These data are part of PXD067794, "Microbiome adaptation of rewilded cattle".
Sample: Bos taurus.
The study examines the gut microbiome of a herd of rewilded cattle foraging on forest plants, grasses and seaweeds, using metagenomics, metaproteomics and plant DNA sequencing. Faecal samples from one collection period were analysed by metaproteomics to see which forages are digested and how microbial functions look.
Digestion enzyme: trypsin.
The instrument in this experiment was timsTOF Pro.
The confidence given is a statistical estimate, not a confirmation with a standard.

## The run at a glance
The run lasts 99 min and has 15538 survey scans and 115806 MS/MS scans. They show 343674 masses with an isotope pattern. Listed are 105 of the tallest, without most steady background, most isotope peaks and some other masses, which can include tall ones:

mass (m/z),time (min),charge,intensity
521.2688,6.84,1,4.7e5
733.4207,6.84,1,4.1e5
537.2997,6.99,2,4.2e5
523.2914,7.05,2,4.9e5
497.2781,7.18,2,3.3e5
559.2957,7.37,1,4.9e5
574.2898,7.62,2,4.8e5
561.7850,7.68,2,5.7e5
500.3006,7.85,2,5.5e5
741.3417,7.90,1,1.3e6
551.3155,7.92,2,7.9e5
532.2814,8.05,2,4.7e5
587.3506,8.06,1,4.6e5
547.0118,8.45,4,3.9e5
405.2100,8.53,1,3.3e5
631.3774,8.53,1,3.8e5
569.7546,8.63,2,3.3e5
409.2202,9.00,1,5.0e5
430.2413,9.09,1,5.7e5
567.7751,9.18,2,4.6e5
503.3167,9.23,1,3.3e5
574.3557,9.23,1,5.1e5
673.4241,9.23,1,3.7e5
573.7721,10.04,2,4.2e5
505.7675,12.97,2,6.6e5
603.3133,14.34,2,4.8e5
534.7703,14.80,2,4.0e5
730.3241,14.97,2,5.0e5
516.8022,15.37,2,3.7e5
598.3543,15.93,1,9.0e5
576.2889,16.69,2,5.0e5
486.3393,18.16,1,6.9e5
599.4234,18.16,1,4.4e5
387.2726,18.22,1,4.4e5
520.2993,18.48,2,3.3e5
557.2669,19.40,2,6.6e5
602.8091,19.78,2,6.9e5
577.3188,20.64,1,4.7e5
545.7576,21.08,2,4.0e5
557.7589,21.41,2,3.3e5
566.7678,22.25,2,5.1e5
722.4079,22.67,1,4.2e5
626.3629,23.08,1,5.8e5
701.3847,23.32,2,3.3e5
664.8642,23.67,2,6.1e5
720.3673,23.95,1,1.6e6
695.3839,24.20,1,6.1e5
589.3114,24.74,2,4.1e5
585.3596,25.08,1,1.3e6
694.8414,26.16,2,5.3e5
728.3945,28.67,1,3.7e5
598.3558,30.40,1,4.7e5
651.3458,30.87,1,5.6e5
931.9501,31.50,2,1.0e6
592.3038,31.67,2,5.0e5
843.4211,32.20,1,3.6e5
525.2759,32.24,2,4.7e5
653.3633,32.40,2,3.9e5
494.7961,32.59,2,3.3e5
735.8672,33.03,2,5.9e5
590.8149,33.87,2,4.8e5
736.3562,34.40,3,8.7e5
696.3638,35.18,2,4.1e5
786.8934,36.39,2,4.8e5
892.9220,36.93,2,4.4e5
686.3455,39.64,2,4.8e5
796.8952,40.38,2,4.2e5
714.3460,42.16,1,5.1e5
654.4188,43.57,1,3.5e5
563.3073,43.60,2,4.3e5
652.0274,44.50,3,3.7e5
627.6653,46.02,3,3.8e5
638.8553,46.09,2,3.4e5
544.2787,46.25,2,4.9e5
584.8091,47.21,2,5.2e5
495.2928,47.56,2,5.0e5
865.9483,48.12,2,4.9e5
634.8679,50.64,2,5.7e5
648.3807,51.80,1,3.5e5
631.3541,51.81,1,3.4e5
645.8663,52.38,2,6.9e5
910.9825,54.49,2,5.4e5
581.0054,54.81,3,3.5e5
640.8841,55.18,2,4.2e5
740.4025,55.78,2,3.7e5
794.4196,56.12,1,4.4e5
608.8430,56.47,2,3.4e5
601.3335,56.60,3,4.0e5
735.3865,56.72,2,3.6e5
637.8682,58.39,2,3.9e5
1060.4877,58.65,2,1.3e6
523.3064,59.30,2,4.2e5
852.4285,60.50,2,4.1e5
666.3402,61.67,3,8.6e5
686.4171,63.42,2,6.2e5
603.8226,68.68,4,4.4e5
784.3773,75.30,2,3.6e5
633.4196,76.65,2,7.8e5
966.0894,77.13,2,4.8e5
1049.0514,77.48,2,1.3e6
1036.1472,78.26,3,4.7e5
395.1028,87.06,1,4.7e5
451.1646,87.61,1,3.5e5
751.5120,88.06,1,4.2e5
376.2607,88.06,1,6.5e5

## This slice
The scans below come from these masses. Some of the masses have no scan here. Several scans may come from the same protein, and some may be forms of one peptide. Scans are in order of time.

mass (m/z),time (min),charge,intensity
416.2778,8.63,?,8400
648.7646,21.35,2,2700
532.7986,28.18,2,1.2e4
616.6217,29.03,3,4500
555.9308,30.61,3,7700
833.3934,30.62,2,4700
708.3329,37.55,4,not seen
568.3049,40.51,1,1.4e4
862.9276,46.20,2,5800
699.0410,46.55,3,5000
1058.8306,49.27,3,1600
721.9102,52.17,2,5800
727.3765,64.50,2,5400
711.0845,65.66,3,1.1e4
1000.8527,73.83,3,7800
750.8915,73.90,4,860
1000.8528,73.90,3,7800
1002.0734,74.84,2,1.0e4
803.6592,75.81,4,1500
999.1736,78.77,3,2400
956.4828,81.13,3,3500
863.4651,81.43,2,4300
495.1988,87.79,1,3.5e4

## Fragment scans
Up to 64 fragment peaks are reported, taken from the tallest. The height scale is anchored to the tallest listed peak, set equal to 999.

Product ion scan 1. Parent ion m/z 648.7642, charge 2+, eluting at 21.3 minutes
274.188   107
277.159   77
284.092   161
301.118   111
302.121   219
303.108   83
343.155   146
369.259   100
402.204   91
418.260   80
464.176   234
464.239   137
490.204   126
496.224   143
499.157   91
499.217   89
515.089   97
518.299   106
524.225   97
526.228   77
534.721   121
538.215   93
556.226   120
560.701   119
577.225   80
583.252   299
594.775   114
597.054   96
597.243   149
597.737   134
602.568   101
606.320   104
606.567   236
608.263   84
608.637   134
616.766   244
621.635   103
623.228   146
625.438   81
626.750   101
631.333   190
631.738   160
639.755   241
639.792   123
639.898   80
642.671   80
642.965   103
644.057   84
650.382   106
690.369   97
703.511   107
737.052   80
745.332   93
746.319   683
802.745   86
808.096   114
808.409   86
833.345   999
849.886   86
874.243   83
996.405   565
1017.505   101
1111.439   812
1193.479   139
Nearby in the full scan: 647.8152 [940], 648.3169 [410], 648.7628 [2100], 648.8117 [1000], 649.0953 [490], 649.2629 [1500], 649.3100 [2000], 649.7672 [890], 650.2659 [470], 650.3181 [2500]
Marked peaks: y3 +M(ox)W(ox)K at 496.224, y4 +S at 583.252, y5 +Y at 746.319, y6 +S at 833.345, y7 +Y at 996.405, y8 +D at 1111.439, y8^2 at 556.226, b3 +NAD at 301.118, b4 +Y at 464.176, y7-17^2 at 490.204, y8-64^2 at 524.225, b3-17 at 284.092, parent-64^2 at 616.766, parent-18^2 at 639.755
Candidate peptides:
1. NADYSYSM(ox)W(ox)K (confidence 75%)
Protein: Complement C5 (C5, F1MY85), if the peptide is right

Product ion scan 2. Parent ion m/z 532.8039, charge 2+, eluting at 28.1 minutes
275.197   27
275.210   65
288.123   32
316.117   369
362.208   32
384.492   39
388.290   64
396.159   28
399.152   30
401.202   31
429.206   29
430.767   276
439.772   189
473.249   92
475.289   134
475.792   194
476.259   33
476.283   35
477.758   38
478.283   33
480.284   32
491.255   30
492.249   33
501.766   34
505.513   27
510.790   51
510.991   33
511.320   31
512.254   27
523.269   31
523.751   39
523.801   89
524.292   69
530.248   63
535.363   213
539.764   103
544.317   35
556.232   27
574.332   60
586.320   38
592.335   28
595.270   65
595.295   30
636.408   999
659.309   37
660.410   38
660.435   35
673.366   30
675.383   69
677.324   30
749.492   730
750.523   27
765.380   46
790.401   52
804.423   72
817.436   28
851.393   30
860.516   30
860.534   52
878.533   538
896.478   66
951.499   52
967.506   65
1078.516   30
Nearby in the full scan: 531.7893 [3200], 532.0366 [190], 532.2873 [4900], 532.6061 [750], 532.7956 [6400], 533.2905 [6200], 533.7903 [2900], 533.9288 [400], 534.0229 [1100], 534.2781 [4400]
Marked peaks: y2 +KK at 275.210, y3 +I at 388.290, y4 +F at 535.363, y5 +T at 636.408, y6 +I at 749.492, y7 +E at 878.533, y7^2 at 439.772, y8^2 +A at 475.289, b3 +DAE at 316.117, b4 +I at 429.206, b5 +T at 530.248, b6 +F at 677.324, b7 +I at 790.401, y7-18 at 860.516, y7-18^2 at 430.767, b6-18 at 659.309, a3 at 288.123, a4 at 401.202, parent-18^2 at 523.801, parent-17^2 at 524.292, int ITF at 362.208, int EITF at 491.255
Candidate peptides:
1. DAEITFIKK (confidence 99%)
Protein: Complement C5 (C5, F1MY85)

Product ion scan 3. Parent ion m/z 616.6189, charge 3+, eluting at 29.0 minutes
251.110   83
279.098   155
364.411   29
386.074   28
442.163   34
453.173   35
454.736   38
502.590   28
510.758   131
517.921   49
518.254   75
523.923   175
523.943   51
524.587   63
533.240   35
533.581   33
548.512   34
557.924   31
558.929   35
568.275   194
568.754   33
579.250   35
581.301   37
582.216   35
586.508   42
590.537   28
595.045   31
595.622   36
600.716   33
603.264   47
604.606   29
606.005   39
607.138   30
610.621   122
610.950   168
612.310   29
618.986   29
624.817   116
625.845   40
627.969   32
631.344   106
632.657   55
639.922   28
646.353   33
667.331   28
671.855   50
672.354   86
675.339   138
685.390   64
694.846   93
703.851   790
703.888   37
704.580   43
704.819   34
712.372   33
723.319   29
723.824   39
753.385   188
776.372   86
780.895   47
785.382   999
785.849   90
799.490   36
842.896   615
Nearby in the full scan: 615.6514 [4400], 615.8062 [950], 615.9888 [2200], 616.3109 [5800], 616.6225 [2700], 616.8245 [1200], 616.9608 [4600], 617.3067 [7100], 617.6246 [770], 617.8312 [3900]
Marked peaks: y5 at 631.344, y8^2 +NM(ox)K at 510.758, y9^2 +D at 568.275, y10^2 +L at 624.817, y11^2 +T at 675.339, y12^2 +G at 703.851, y13^2 +Y at 785.382, y13^3 at 523.923, y14^2 +D at 842.896, b2 +YD at 279.098, b3 +Y at 442.163, b12^2 at 723.319, y12-64^2 at 671.855, y12-18^2 at 694.846, y13-64^2 at 753.385, y13-18^2 at 776.372, b5-18 at 582.216, parent-18^3 at 610.621, parent-17^3 at 610.950, b12^2 M+1 at 723.824
Candidate peptides:
1. YDYGTLDNM(ox)KEVVER (confidence 99%)
Protein: Maltase-glucoamylase (MGAM, A0ABI0NWJ5)

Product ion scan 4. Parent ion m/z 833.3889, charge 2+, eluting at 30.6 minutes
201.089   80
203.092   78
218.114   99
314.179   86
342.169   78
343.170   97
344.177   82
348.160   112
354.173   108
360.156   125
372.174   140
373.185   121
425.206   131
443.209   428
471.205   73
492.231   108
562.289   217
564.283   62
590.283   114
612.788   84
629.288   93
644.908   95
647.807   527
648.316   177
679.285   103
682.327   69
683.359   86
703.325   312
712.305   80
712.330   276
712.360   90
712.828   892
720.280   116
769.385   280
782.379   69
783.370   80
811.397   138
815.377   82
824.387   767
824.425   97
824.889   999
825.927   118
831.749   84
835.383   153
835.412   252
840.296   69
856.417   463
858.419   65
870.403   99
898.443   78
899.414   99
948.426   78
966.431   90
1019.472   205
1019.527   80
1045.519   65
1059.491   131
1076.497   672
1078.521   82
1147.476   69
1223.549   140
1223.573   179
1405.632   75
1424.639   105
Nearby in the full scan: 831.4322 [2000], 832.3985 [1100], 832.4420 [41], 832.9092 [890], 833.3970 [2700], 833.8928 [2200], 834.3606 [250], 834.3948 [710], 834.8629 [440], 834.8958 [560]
Marked peaks: y6 at 769.385, y7 +S at 856.417, y8 +Y at 1019.472, y9 +G at 1076.497, y10 +F at 1223.573, y11^2 +A at 647.807, y12^2 +E at 712.330, b3 +EIE at 372.174, b4 +A at 443.209, b5 +F at 590.283, y12-18 at 1405.632, y12-18^2 at 703.325, b4-18 at 425.206, b6-18 at 629.288, b9-18 at 966.431, a3 at 344.177, a5 at 562.289, parent-18^2 at 824.387, parent-17^2 at 824.889, int EA at 201.089
Candidate peptides:
1. EIEAFGYSSSEYKR (confidence 99%)
Protein: Complement C5 (C5, F1MY85)

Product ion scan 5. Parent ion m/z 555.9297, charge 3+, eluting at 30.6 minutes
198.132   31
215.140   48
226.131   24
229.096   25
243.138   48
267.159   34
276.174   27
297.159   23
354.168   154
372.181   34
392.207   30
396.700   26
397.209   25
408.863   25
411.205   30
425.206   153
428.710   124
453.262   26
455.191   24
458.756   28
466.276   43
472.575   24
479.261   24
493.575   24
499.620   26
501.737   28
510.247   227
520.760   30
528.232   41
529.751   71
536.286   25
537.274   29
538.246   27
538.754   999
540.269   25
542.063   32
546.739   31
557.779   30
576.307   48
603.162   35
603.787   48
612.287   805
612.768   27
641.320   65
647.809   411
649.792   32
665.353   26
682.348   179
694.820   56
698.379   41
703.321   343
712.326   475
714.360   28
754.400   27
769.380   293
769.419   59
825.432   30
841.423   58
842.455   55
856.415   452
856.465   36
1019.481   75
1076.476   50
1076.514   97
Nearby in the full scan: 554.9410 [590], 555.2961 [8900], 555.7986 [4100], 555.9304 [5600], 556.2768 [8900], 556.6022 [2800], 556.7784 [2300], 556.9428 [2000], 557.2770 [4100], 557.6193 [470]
Same neutral mass as scan 4, at another charge and at about the same time. Recurring here: that scan's b3, y6, y7, y8, y9, y11^2 and y12^2.
Marked peaks: y3 +YKR at 466.276, y5 +SE at 682.348, y6 +S at 769.380, y7 +S at 856.415, y7^2 at 428.710, y8 +Y at 1019.481, y8^2 at 510.247, y9 +G at 1076.514, y9^2 at 538.754, y10^2 +F at 612.287, y11^2 +A at 647.809, y12^2 +E at 712.326, b2 +EI at 243.138, b3 +E at 372.181, y8-17^2 at 501.737, y9-18^2 at 529.751, y12-18^2 at 703.321, b3-18 at 354.168, b4-18 at 425.206, a2 at 215.140, int FGYS at 455.191
Candidate peptides:
1. EIEAFGYSSSEYKR (confidence 99%)
Protein: Complement C5 (C5, F1MY85)

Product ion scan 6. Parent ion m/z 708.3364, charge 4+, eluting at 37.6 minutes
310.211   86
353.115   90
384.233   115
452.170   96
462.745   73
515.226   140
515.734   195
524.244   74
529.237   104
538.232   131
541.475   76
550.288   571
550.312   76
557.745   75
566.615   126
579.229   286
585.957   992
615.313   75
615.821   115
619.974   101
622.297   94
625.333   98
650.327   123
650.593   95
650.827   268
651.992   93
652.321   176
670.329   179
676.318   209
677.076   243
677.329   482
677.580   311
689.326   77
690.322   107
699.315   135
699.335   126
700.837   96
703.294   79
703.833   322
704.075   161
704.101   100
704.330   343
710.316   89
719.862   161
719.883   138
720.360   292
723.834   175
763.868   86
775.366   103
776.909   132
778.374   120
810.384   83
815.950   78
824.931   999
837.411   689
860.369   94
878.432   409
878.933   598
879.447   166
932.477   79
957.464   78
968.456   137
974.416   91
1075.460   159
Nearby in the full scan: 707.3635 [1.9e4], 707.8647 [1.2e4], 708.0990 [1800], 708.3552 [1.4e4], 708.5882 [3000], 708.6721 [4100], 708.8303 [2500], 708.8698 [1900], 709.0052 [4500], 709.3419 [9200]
Marked peaks: nothing assigned
Candidate peptides: no confident match

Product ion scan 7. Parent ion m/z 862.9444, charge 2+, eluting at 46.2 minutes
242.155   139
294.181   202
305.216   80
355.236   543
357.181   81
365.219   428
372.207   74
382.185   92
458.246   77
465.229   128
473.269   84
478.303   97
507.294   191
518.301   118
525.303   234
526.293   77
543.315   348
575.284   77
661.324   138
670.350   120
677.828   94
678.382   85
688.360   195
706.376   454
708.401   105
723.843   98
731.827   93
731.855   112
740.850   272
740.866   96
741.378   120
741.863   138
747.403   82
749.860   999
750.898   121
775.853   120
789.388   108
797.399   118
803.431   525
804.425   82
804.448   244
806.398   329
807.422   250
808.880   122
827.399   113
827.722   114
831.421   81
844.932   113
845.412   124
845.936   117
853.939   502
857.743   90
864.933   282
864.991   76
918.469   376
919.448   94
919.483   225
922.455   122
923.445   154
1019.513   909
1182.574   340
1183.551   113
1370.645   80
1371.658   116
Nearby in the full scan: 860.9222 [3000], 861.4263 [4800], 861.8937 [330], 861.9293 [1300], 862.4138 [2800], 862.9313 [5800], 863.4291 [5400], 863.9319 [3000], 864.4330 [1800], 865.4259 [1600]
Marked peaks: y2 +FK at 294.181, y3 +A at 365.219, y4 +L at 478.303, y7 +PNN at 803.431, y8 +D at 918.469, y10 +YT at 1182.574, y12 +ST at 1370.645, y13^2 +Q at 749.860, y14^2 +L at 806.398, b3 +ILQ at 355.236, b5 +ST at 543.315, b6 +Y at 706.376, b7 +T at 807.422, b8 +D at 922.455, b9 +P at 1019.513, y13-18^2 at 740.850, y14-18^2 at 797.399, b5-18 at 525.303, b5-17 at 526.293, b6-18 at 688.360, a6 at 678.382, parent-18^2 at 853.939, y12 M+1 at 1371.658
Candidate peptides:
1. ILQSTYTDPNNLAFK (confidence 99%)
Protein: Maltase-glucoamylase (MGAM, A0ABI0NWJ5)

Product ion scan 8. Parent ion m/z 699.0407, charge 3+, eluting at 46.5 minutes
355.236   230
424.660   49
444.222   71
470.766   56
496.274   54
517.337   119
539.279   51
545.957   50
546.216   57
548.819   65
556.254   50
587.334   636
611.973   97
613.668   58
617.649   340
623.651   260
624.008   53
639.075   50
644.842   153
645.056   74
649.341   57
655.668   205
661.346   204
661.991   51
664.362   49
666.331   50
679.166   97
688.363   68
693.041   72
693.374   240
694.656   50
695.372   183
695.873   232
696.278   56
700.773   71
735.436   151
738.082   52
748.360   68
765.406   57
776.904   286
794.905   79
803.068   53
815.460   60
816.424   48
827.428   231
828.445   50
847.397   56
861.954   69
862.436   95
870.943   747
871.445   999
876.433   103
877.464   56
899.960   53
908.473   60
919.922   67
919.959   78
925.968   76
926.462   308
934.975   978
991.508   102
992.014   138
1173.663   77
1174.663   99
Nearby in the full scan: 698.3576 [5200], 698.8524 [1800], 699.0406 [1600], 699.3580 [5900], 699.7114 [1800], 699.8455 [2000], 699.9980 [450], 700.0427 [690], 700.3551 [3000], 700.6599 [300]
Relative to scan 7, the neutral mass is about 370.23 Da heavier. Shared peaks include scan 7's b3. Shifted by that mass, divided by the ion's charge: that scan's y3 to 735.436 (y6 here), y7 to 1173.663 (y10 here), y13^2 to 934.975 (y16^2 here), y14^2 to 991.508 (y17^2 here).
Marked peaks: y4 at 517.337, y6 +AF at 735.436, y10 at 1173.663, y10^2 at 587.334, y11^2 +D at 644.842, y12^2 +T at 695.372, y13^2 +Y at 776.904, y14^2 +T at 827.428, y15^2 +S at 870.943, y16^2 +Q at 934.975, y16^3 at 623.651, y17^2 +L at 991.508, y17^3 at 661.346, b3 +ILQ at 355.236, y15-17^2 at 862.436, y16-18^2 at 925.968, y16-17^2 at 926.462, b6-18 at 688.363, parent-18^3 at 693.041, parent-17^3 at 693.374, y12^2 M+1 at 695.873, y15^2 M+1 at 871.445, y17^2 M+1 at 992.014, y10 M+1 at 1174.663
Candidate peptides:
1. ILQSTYTDPNNLAFKEIK (confidence 99%)
Protein: Maltase-glucoamylase (MGAM, A0ABI0NWJ5)

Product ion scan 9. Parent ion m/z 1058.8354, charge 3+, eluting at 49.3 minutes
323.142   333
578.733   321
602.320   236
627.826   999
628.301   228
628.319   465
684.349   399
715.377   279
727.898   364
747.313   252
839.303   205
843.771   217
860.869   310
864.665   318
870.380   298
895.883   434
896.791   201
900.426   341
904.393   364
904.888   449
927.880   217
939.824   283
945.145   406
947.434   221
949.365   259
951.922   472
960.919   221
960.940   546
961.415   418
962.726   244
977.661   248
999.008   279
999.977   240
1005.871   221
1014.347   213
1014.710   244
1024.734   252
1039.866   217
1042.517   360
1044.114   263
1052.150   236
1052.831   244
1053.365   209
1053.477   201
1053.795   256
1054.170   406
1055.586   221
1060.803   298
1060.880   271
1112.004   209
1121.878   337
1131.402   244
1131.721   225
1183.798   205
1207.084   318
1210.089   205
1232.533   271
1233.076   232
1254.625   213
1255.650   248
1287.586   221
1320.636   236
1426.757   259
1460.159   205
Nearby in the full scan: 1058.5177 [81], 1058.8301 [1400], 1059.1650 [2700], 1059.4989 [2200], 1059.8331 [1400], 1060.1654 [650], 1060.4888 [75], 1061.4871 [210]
Marked peaks: y8 at 900.426, y12 at 1254.625, y12^2 at 627.826, y13^2 +L at 684.349, b17^2 at 860.869, b18^2 +S at 904.393, b19^2 +L at 960.919, b26^2 at 1287.586, b19-18^2 at 951.922, parent-18^3 at 1052.831, b18^2 M+1 at 904.888, b19^2 M+1 at 961.415
Candidate peptides:
1. LSSEESSSGSSHAVM(ox)DISLPTGVNANPEDLK (confidence 60%)
Protein: Complement C5 (C5, F1MY85), if the peptide is right

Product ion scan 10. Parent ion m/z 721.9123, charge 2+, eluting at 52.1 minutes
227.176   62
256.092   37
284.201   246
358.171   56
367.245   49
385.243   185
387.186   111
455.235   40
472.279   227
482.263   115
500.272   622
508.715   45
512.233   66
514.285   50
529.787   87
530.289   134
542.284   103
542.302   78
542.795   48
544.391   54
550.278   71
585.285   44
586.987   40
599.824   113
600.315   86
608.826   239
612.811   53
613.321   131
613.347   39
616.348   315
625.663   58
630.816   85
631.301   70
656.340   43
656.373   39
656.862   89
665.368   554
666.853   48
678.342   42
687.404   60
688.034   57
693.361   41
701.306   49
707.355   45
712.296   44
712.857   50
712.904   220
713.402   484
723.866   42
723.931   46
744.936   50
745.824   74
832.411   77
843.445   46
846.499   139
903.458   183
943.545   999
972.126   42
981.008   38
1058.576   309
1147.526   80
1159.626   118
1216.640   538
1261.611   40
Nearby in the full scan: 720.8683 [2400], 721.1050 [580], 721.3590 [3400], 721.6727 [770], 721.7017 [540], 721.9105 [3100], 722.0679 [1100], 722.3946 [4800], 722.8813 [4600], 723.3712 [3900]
Marked peaks: nothing assigned
Candidate peptides: not identified

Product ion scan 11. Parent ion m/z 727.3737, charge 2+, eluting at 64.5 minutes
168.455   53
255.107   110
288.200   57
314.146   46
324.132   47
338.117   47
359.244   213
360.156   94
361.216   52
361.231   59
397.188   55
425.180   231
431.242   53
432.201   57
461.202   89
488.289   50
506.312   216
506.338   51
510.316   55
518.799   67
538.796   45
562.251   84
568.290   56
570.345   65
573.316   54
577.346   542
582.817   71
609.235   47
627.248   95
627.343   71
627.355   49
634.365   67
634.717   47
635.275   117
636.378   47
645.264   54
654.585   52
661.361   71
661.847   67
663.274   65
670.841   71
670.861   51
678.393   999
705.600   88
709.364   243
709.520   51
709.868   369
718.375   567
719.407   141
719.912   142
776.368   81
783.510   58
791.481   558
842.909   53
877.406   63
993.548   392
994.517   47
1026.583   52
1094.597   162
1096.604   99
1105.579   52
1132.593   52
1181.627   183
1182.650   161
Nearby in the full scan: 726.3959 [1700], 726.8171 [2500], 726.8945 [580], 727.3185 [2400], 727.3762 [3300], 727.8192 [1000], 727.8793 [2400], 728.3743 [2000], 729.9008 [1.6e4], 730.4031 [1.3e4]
Marked peaks: y2 +LR at 288.200, y3 +A at 359.244, y4 +F at 506.312, y5 +A at 577.346, y6 +T at 678.393, y7 +L at 791.481, y8 +W(ox) at 993.548, y9 +T at 1094.597, y10 +S at 1181.627, b5 at 360.156, b6 +T at 461.202, b7 +W(ox) at 663.274, b8 +L at 776.368, b9 +T at 877.406, y6-17 at 661.361, y9-18^2 at 538.796, y10-17^2 at 582.817, y12-17^2 at 661.847, b4-18 at 255.107, b7-18 at 645.264, parent-18^2 at 718.375
Candidate peptides:
1. GGSASTW(ox)LTAFALR (confidence 90%)
Protein: Complement C5 (C5, F1MY85)

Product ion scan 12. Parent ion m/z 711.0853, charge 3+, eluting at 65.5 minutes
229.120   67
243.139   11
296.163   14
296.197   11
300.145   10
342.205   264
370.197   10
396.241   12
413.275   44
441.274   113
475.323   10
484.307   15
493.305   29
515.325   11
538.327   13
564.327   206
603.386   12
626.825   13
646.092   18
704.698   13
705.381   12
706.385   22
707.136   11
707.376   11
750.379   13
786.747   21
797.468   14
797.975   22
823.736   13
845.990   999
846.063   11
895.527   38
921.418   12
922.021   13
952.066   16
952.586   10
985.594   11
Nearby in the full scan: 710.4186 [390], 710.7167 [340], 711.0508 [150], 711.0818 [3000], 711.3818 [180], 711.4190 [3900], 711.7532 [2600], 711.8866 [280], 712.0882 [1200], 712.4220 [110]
Marked peaks: y4 at 475.323, y5 +Q at 603.386, y9 at 985.594, y9^2 at 493.305, y15^2 at 797.468, y16^2 +P at 845.990, y17^2 +V at 895.527, y18^2 +L at 952.066, b2 +VE at 229.120, b3 +L at 342.205, b4 +V at 441.274, b5 +P at 538.327, y9-18^2 at 484.307, a4 at 413.275, int PPT at 296.163, y15^2 M+1 at 797.975
Candidate peptides:
1. VELVPPTPAEIPTAIQSLKK (confidence 90%)
Protein: ATP synthase F(0) complex subunit g, mitochondrial (ATP5MG, Q28852)

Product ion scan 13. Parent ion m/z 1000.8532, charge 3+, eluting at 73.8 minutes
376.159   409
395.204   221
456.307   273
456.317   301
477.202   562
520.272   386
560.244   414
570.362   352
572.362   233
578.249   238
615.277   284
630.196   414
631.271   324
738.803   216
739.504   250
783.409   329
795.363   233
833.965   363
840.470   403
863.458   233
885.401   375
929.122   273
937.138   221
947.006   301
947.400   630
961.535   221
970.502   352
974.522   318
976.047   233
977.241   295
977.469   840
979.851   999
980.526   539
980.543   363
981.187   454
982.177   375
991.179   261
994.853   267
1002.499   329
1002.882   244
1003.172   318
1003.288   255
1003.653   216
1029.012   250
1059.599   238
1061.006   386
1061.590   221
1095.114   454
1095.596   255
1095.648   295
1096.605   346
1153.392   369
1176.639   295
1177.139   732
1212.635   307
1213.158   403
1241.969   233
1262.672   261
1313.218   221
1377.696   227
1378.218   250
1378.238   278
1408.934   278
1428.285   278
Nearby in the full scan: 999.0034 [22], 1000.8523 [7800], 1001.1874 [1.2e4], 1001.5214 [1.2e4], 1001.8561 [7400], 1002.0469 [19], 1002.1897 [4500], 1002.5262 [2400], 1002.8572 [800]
Marked peaks: y4 at 456.317, y5 +N at 570.362, y18^2 at 1059.599, y19^2 +A at 1095.114, y20^2 +Y at 1176.639, y22^2 +TA at 1262.672, y23^2 +T at 1313.218, y24^2 +E at 1377.696, b3 +M(ox)VE at 376.159, b4 +T at 477.202, b5 +T at 578.249, b5-18 at 560.244, b6-18 at 631.271, parent-18^3 at 994.853, y20^2 M+1 at 1177.139
Candidate peptides:
1. M(ox)VETTAYALLTNLNLKDM(ox)NYVNPVIK (confidence 90%)
Protein: Complement C5 (C5, F1MY85)

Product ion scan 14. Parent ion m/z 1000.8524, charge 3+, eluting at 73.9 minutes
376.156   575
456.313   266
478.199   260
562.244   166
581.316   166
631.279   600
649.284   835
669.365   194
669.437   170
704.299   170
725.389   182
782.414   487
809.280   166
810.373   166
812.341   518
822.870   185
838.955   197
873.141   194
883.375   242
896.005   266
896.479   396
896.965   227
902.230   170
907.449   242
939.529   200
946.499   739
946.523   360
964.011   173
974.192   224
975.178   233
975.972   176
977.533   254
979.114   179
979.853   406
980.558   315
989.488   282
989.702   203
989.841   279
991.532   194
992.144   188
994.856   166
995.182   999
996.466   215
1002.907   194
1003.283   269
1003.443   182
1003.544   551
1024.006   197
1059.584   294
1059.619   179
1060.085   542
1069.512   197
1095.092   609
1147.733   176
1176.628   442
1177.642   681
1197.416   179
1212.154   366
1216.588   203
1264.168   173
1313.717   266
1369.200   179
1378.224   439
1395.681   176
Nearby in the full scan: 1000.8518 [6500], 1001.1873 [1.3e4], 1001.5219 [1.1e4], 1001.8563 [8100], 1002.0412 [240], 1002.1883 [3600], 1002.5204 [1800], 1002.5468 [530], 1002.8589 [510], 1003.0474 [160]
The same precursor as scan 13 and at about the same time. The peaks in common include scan 13's b3, y4, y18^2, y19^2 and y20^2.
Marked peaks: y4 at 456.313, y6 +VN at 669.437, y8 +NY at 946.523, y12^2 at 725.389, y13^2 +N at 782.414, y14^2 +L at 838.955, y16^2 +TN at 946.499, y18^2 +LL at 1059.584, y19^2 +A at 1095.092, y20^2 +Y at 1176.628, y21^2 +A at 1212.154, b3 +M(ox)VE at 376.156, b6 +TTA at 649.284, b7 +Y at 812.341, b8 +A at 883.375, b9 +L at 996.466, b16^2 at 896.965, y24-17^2 at 1369.200, b6-18 at 631.279, parent-18^3 at 994.856, parent-17^3 at 995.182, y18^2 M+1 at 1060.085
Candidate peptides:
1. M(ox)VETTAYALLTNLNLKDM(ox)NYVNPVIK (confidence 99%)
Protein: Complement C5 (C5, F1MY85)

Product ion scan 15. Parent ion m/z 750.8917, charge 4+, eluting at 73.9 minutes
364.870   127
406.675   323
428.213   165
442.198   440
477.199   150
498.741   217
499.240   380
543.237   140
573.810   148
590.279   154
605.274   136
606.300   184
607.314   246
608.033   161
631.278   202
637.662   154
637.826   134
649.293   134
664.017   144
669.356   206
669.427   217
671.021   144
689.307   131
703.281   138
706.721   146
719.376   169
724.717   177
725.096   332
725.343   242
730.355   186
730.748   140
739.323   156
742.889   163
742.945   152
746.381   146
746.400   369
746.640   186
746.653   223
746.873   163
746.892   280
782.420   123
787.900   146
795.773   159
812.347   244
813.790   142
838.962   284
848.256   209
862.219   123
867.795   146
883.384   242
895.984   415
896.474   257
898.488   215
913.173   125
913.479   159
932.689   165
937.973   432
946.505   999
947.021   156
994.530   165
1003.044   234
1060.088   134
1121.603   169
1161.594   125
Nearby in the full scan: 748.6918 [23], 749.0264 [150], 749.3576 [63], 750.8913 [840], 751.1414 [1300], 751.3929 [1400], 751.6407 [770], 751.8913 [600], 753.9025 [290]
The same neutral mass as scan 14, at another charge and at about the same time. Recurring here: scan 14's b6, b7, b8, y6, y13^2, y14^2 and y16^2.
Marked peaks: y6 at 669.427, y13^2 at 782.420, y14^2 +L at 838.962, y15^2 +N at 895.984, y16^2 +T at 946.505, y17^2 +L at 1003.044, y18^3 +L at 706.721, b4 at 477.199, b6 +TA at 649.293, b7 +Y at 812.347, b8 +A at 883.384, y16-17^2 at 937.973, y17-17^2 at 994.530, b6-18 at 631.278, parent-18^4 at 746.381, parent-17^4 at 746.640, parent-17^4 M+1 at 746.892
Candidate peptides:
1. M(ox)VETTAYALLTNLNLKDM(ox)NYVNPVIK (confidence 90%)
Protein: Complement C5 (C5, F1MY85)

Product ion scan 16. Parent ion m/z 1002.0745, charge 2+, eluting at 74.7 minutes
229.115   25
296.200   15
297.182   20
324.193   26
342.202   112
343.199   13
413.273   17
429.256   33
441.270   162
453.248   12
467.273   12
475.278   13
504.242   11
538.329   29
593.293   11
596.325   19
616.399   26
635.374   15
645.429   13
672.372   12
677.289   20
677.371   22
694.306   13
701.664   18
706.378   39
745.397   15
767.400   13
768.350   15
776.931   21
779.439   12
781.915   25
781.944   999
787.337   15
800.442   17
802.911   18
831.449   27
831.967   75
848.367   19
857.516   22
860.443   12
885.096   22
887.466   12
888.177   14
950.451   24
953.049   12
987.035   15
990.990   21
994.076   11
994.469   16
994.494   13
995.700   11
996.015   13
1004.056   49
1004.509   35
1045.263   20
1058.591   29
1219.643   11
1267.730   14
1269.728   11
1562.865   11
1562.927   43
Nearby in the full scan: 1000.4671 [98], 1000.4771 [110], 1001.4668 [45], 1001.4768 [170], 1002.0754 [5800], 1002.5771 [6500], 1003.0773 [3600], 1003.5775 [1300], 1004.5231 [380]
Compared with scan 12, the neutral mass is about 128.10 Da lighter. Recurring here: scan 12's b2, b3, b4 and b5. Moved by the same mass, divided by the ion's charge: that scan's y5 to 475.278 (y4 here), y16^2 to 781.944 (y15^2 here).
Marked peaks: y4 at 475.278, y8 at 857.516, y12 at 1267.730, y15 +PPT at 1562.865, y15^2 at 781.944, b2 +VE at 229.115, b3 +L at 342.202, b4 +V at 441.270, b5 +P at 538.329, b6 +P at 635.374, b3-18 at 324.193, a4 at 413.273, int PPTPAE at 593.293
Candidate peptides:
1. VELVPPTPAEIPTAIQSLK (confidence 90%)
Protein: ATP synthase F(0) complex subunit g, mitochondrial (ATP5MG, Q28852)

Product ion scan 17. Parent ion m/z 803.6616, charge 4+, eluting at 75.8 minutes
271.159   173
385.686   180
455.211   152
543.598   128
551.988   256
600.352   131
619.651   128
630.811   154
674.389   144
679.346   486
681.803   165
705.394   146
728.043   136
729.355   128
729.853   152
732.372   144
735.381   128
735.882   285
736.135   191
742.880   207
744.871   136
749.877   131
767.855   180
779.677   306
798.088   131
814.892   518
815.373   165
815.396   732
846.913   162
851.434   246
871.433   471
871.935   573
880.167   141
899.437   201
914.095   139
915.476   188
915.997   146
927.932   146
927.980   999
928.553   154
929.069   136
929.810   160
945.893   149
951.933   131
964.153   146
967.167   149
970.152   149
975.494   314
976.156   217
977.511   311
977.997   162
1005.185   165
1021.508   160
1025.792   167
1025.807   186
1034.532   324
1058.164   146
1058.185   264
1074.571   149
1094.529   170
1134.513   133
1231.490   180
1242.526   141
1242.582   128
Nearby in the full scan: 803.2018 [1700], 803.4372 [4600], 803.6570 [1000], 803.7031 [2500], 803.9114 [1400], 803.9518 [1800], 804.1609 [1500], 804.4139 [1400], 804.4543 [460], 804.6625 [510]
Marked peaks: y13^2 at 814.892, y13^3 at 543.598, y14^2 +L at 871.433, y15^2 +L at 927.980, y16^2 +V at 977.511, y17^2 +N at 1034.532, y18^3 +N at 728.043, y25^3 at 975.494, y13^2 M+1 at 815.396, y14^2 M+1 at 871.935
Candidate peptides:
1. LSSPLFGNDVNNVLLTAEYQTSNRFHFK (confidence 90%)
Protein: Maltase-glucoamylase (MGAM, A0ABI0NWJ5)

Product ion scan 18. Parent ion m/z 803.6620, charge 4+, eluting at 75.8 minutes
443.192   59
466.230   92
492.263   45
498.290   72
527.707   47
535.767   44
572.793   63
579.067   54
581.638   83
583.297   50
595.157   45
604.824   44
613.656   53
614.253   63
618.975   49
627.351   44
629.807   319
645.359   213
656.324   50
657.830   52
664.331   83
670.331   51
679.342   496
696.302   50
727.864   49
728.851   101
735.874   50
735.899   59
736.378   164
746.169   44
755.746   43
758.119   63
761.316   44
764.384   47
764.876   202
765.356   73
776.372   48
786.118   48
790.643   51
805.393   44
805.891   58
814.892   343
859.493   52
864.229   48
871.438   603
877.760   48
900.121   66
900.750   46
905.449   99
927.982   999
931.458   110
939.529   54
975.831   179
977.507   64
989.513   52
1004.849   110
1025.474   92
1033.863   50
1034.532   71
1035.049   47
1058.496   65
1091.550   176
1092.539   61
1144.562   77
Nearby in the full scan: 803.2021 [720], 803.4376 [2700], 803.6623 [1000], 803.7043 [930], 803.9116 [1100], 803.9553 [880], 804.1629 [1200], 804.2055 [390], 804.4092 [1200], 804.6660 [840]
Same precursor as scan 17 and at about the same time. Shared peaks include that scan's y13^2, y14^2, y15^2, y16^2 and y17^2.
Marked peaks: y10^2 at 664.331, y11^2 +E at 728.851, y13^2 +TA at 814.892, y14^2 +L at 871.438, y15^2 +L at 927.982, y16^2 +V at 977.507, y17^2 +N at 1034.532, y18^2 +N at 1091.550, y23^3 at 905.449, b5 at 498.290, b6 +F at 645.359, b9 +GND at 931.458, b11 +VN at 1144.562, y13-18^2 at 805.891, b6-18 at 627.351
Candidate peptides:
1. LSSPLFGNDVNNVLLTAEYQTSNRFHFK (confidence 90%)
Protein: Maltase-glucoamylase (MGAM, A0ABI0NWJ5)

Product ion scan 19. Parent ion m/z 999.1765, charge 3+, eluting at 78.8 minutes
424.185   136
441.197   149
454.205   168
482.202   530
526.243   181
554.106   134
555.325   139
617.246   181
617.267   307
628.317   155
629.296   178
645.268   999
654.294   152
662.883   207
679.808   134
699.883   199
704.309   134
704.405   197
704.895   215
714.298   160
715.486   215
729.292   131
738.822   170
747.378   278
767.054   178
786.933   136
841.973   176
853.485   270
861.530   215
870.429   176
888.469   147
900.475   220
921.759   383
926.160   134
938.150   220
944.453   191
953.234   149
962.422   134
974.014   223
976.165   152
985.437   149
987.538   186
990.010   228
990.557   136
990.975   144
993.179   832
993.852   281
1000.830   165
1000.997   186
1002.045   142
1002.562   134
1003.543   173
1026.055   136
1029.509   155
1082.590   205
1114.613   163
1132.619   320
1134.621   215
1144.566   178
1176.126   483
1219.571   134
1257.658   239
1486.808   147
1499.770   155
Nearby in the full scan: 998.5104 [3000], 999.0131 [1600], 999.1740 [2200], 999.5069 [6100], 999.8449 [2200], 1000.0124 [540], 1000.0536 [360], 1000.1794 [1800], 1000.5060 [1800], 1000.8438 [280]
Marked peaks: y6 at 715.486, y12^2 at 704.405, y15^2 +NAI at 853.485, y20^2 at 1132.619, y21^2 +S at 1176.126, y22^2 +Y at 1257.658, b5 at 482.202, b6 +Y at 645.268, y7-17 at 861.530, y8-17 at 990.557, b7-18 at 714.298, parent-18^3 at 993.179
Candidate peptides:
1. YGGGFYSTQDTINAIEGLTEYSLLVRK (confidence 60%)
Protein: Complement C5 (C5, F1MY85), if the peptide is right

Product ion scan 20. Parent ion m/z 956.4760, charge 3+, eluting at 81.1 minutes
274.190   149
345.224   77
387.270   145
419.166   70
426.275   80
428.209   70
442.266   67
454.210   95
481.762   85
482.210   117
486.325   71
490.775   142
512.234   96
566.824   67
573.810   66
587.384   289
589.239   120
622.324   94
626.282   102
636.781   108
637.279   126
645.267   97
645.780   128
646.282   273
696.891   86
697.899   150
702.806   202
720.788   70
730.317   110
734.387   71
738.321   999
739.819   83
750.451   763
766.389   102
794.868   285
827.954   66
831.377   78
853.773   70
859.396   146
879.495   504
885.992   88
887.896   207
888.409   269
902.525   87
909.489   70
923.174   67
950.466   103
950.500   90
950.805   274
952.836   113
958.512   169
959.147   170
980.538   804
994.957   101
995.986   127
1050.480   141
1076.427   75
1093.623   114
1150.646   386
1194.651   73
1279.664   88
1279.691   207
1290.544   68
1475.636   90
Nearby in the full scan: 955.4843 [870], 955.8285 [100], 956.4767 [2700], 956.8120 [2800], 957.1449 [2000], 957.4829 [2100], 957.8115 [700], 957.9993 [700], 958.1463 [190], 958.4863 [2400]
Marked peaks: y2 +VR at 274.190, y3 +L at 387.270, y5 +SL at 587.384, y6 +Y at 750.451, y7 +E at 879.495, y8 +T at 980.538, y8^2 at 490.775, y9 +L at 1093.623, y10 +G at 1150.646, y11 +E at 1279.691, y12^2 +I at 696.891, b5 at 482.210, b6 +Y at 645.267, b10 at 1076.427, b12 +TI at 1290.544, b14 +NA at 1475.636, y8-18^2 at 481.762, y10-18^2 at 566.824, a5 at 454.210, parent-18^3 at 950.466, parent-17^3 at 950.805
Candidate peptides:
1. YGGGFYSTQDTINAIEGLTEYSLLVR (confidence 99%)
Protein: Complement C5 (C5, F1MY85)

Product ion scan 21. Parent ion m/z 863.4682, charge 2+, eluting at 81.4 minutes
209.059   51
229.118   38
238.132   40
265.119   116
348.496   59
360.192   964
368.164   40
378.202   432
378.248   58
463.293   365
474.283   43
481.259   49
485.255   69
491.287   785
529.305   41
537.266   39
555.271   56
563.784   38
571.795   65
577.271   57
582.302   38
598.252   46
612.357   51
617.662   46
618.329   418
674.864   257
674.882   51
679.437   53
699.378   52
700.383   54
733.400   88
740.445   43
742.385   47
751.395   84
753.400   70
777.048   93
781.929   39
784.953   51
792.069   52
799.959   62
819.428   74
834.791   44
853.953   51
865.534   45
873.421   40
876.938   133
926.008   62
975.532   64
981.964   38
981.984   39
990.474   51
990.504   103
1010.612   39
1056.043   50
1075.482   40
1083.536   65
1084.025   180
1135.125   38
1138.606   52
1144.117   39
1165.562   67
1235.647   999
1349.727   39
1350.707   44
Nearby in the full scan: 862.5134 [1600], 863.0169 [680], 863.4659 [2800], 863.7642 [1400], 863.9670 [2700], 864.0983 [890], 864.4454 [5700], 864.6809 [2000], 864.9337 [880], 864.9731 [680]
Marked peaks: y3 +FYR at 485.255, y5 +TL at 699.378, y7 +LY at 975.532, y8 +Y at 1138.606, y9 +P at 1235.647, y9^2 at 618.329, y10^2 +L at 674.864, y12^2 +TL at 781.929, b2 +YT at 265.119, b3 +L at 378.202, b4 +L at 491.287, b6 +PY at 751.395, b3-18 at 360.192, b6-18 at 733.400, a4 at 463.293
Candidate peptides:
1. YTLLPYLYTLFYR (confidence 99%)
Protein: Maltase-glucoamylase (MGAM, A0ABI0NWJ5)

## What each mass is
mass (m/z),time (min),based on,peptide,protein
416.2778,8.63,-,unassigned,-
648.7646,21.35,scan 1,NADYSYSM(ox)W(ox)K (uncertain),"Complement C5 (F1MY85), if the peptide is right"
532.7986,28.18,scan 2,DAEITFIKK,Complement C5 (F1MY85)
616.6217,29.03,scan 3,YDYGTLDNM(ox)KEVVER,MGAM
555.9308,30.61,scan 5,EIEAFGYSSSEYKR,Complement C5 (F1MY85)
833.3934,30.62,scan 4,EIEAFGYSSSEYKR,Complement C5 (F1MY85)
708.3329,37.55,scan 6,unassigned,-
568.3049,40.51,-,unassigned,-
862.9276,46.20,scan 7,ILQSTYTDPNNLAFK,MGAM
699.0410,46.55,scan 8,ILQSTYTDPNNLAFKEIK,MGAM
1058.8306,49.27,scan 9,LSSEESSSGSSHAVM(ox)DISLPTGVNANPEDLK (uncertain),"Complement C5 (F1MY85), if the peptide is right"
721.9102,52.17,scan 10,unassigned,-
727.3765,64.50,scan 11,GGSASTW(ox)LTAFALR,Complement C5 (F1MY85)
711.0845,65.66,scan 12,VELVPPTPAEIPTAIQSLKK,ATP5MG
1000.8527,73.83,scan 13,M(ox)VETTAYALLTNLNLKDM(ox)NYVNPVIK,Complement C5 (F1MY85)
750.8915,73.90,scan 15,M(ox)VETTAYALLTNLNLKDM(ox)NYVNPVIK,Complement C5 (F1MY85)
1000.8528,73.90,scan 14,M(ox)VETTAYALLTNLNLKDM(ox)NYVNPVIK,Complement C5 (F1MY85)
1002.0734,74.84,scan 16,VELVPPTPAEIPTAIQSLK,ATP5MG
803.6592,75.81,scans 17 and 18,LSSPLFGNDVNNVLLTAEYQTSNRFHFK,MGAM
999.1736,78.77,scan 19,YGGGFYSTQDTINAIEGLTEYSLLVRK (uncertain),"Complement C5 (F1MY85), if the peptide is right"
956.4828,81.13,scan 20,YGGGFYSTQDTINAIEGLTEYSLLVR,Complement C5 (F1MY85)
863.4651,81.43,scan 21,YTLLPYLYTLFYR,MGAM
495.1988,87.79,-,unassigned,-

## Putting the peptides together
- Scans 2, 4, 5, 11, 13, 14, 15 and 20: 5 peptides of Complement C5 (C5, F1MY85). These scans cover residues 1071-1084, 1247-1272, 1280-1305, 1386-1399 and 1593-1601 of its 1677 residues. Scans 1, 9 and 19 may belong here too.
- Scans 3, 7, 8, 17, 18 and 21: 5 peptides of Maltase-glucoamylase (MGAM, A0ABI0NWJ5). These scans cover residues 131-158, 357-371, 689-701 and 858-875 of its 1850 residues.
- Scans 12 and 16: 2 peptides of ATP synthase F(0) complex subunit g, mitochondrial (ATP5MG, Q28852). These scans cover residues 36-55 of its 103 residues.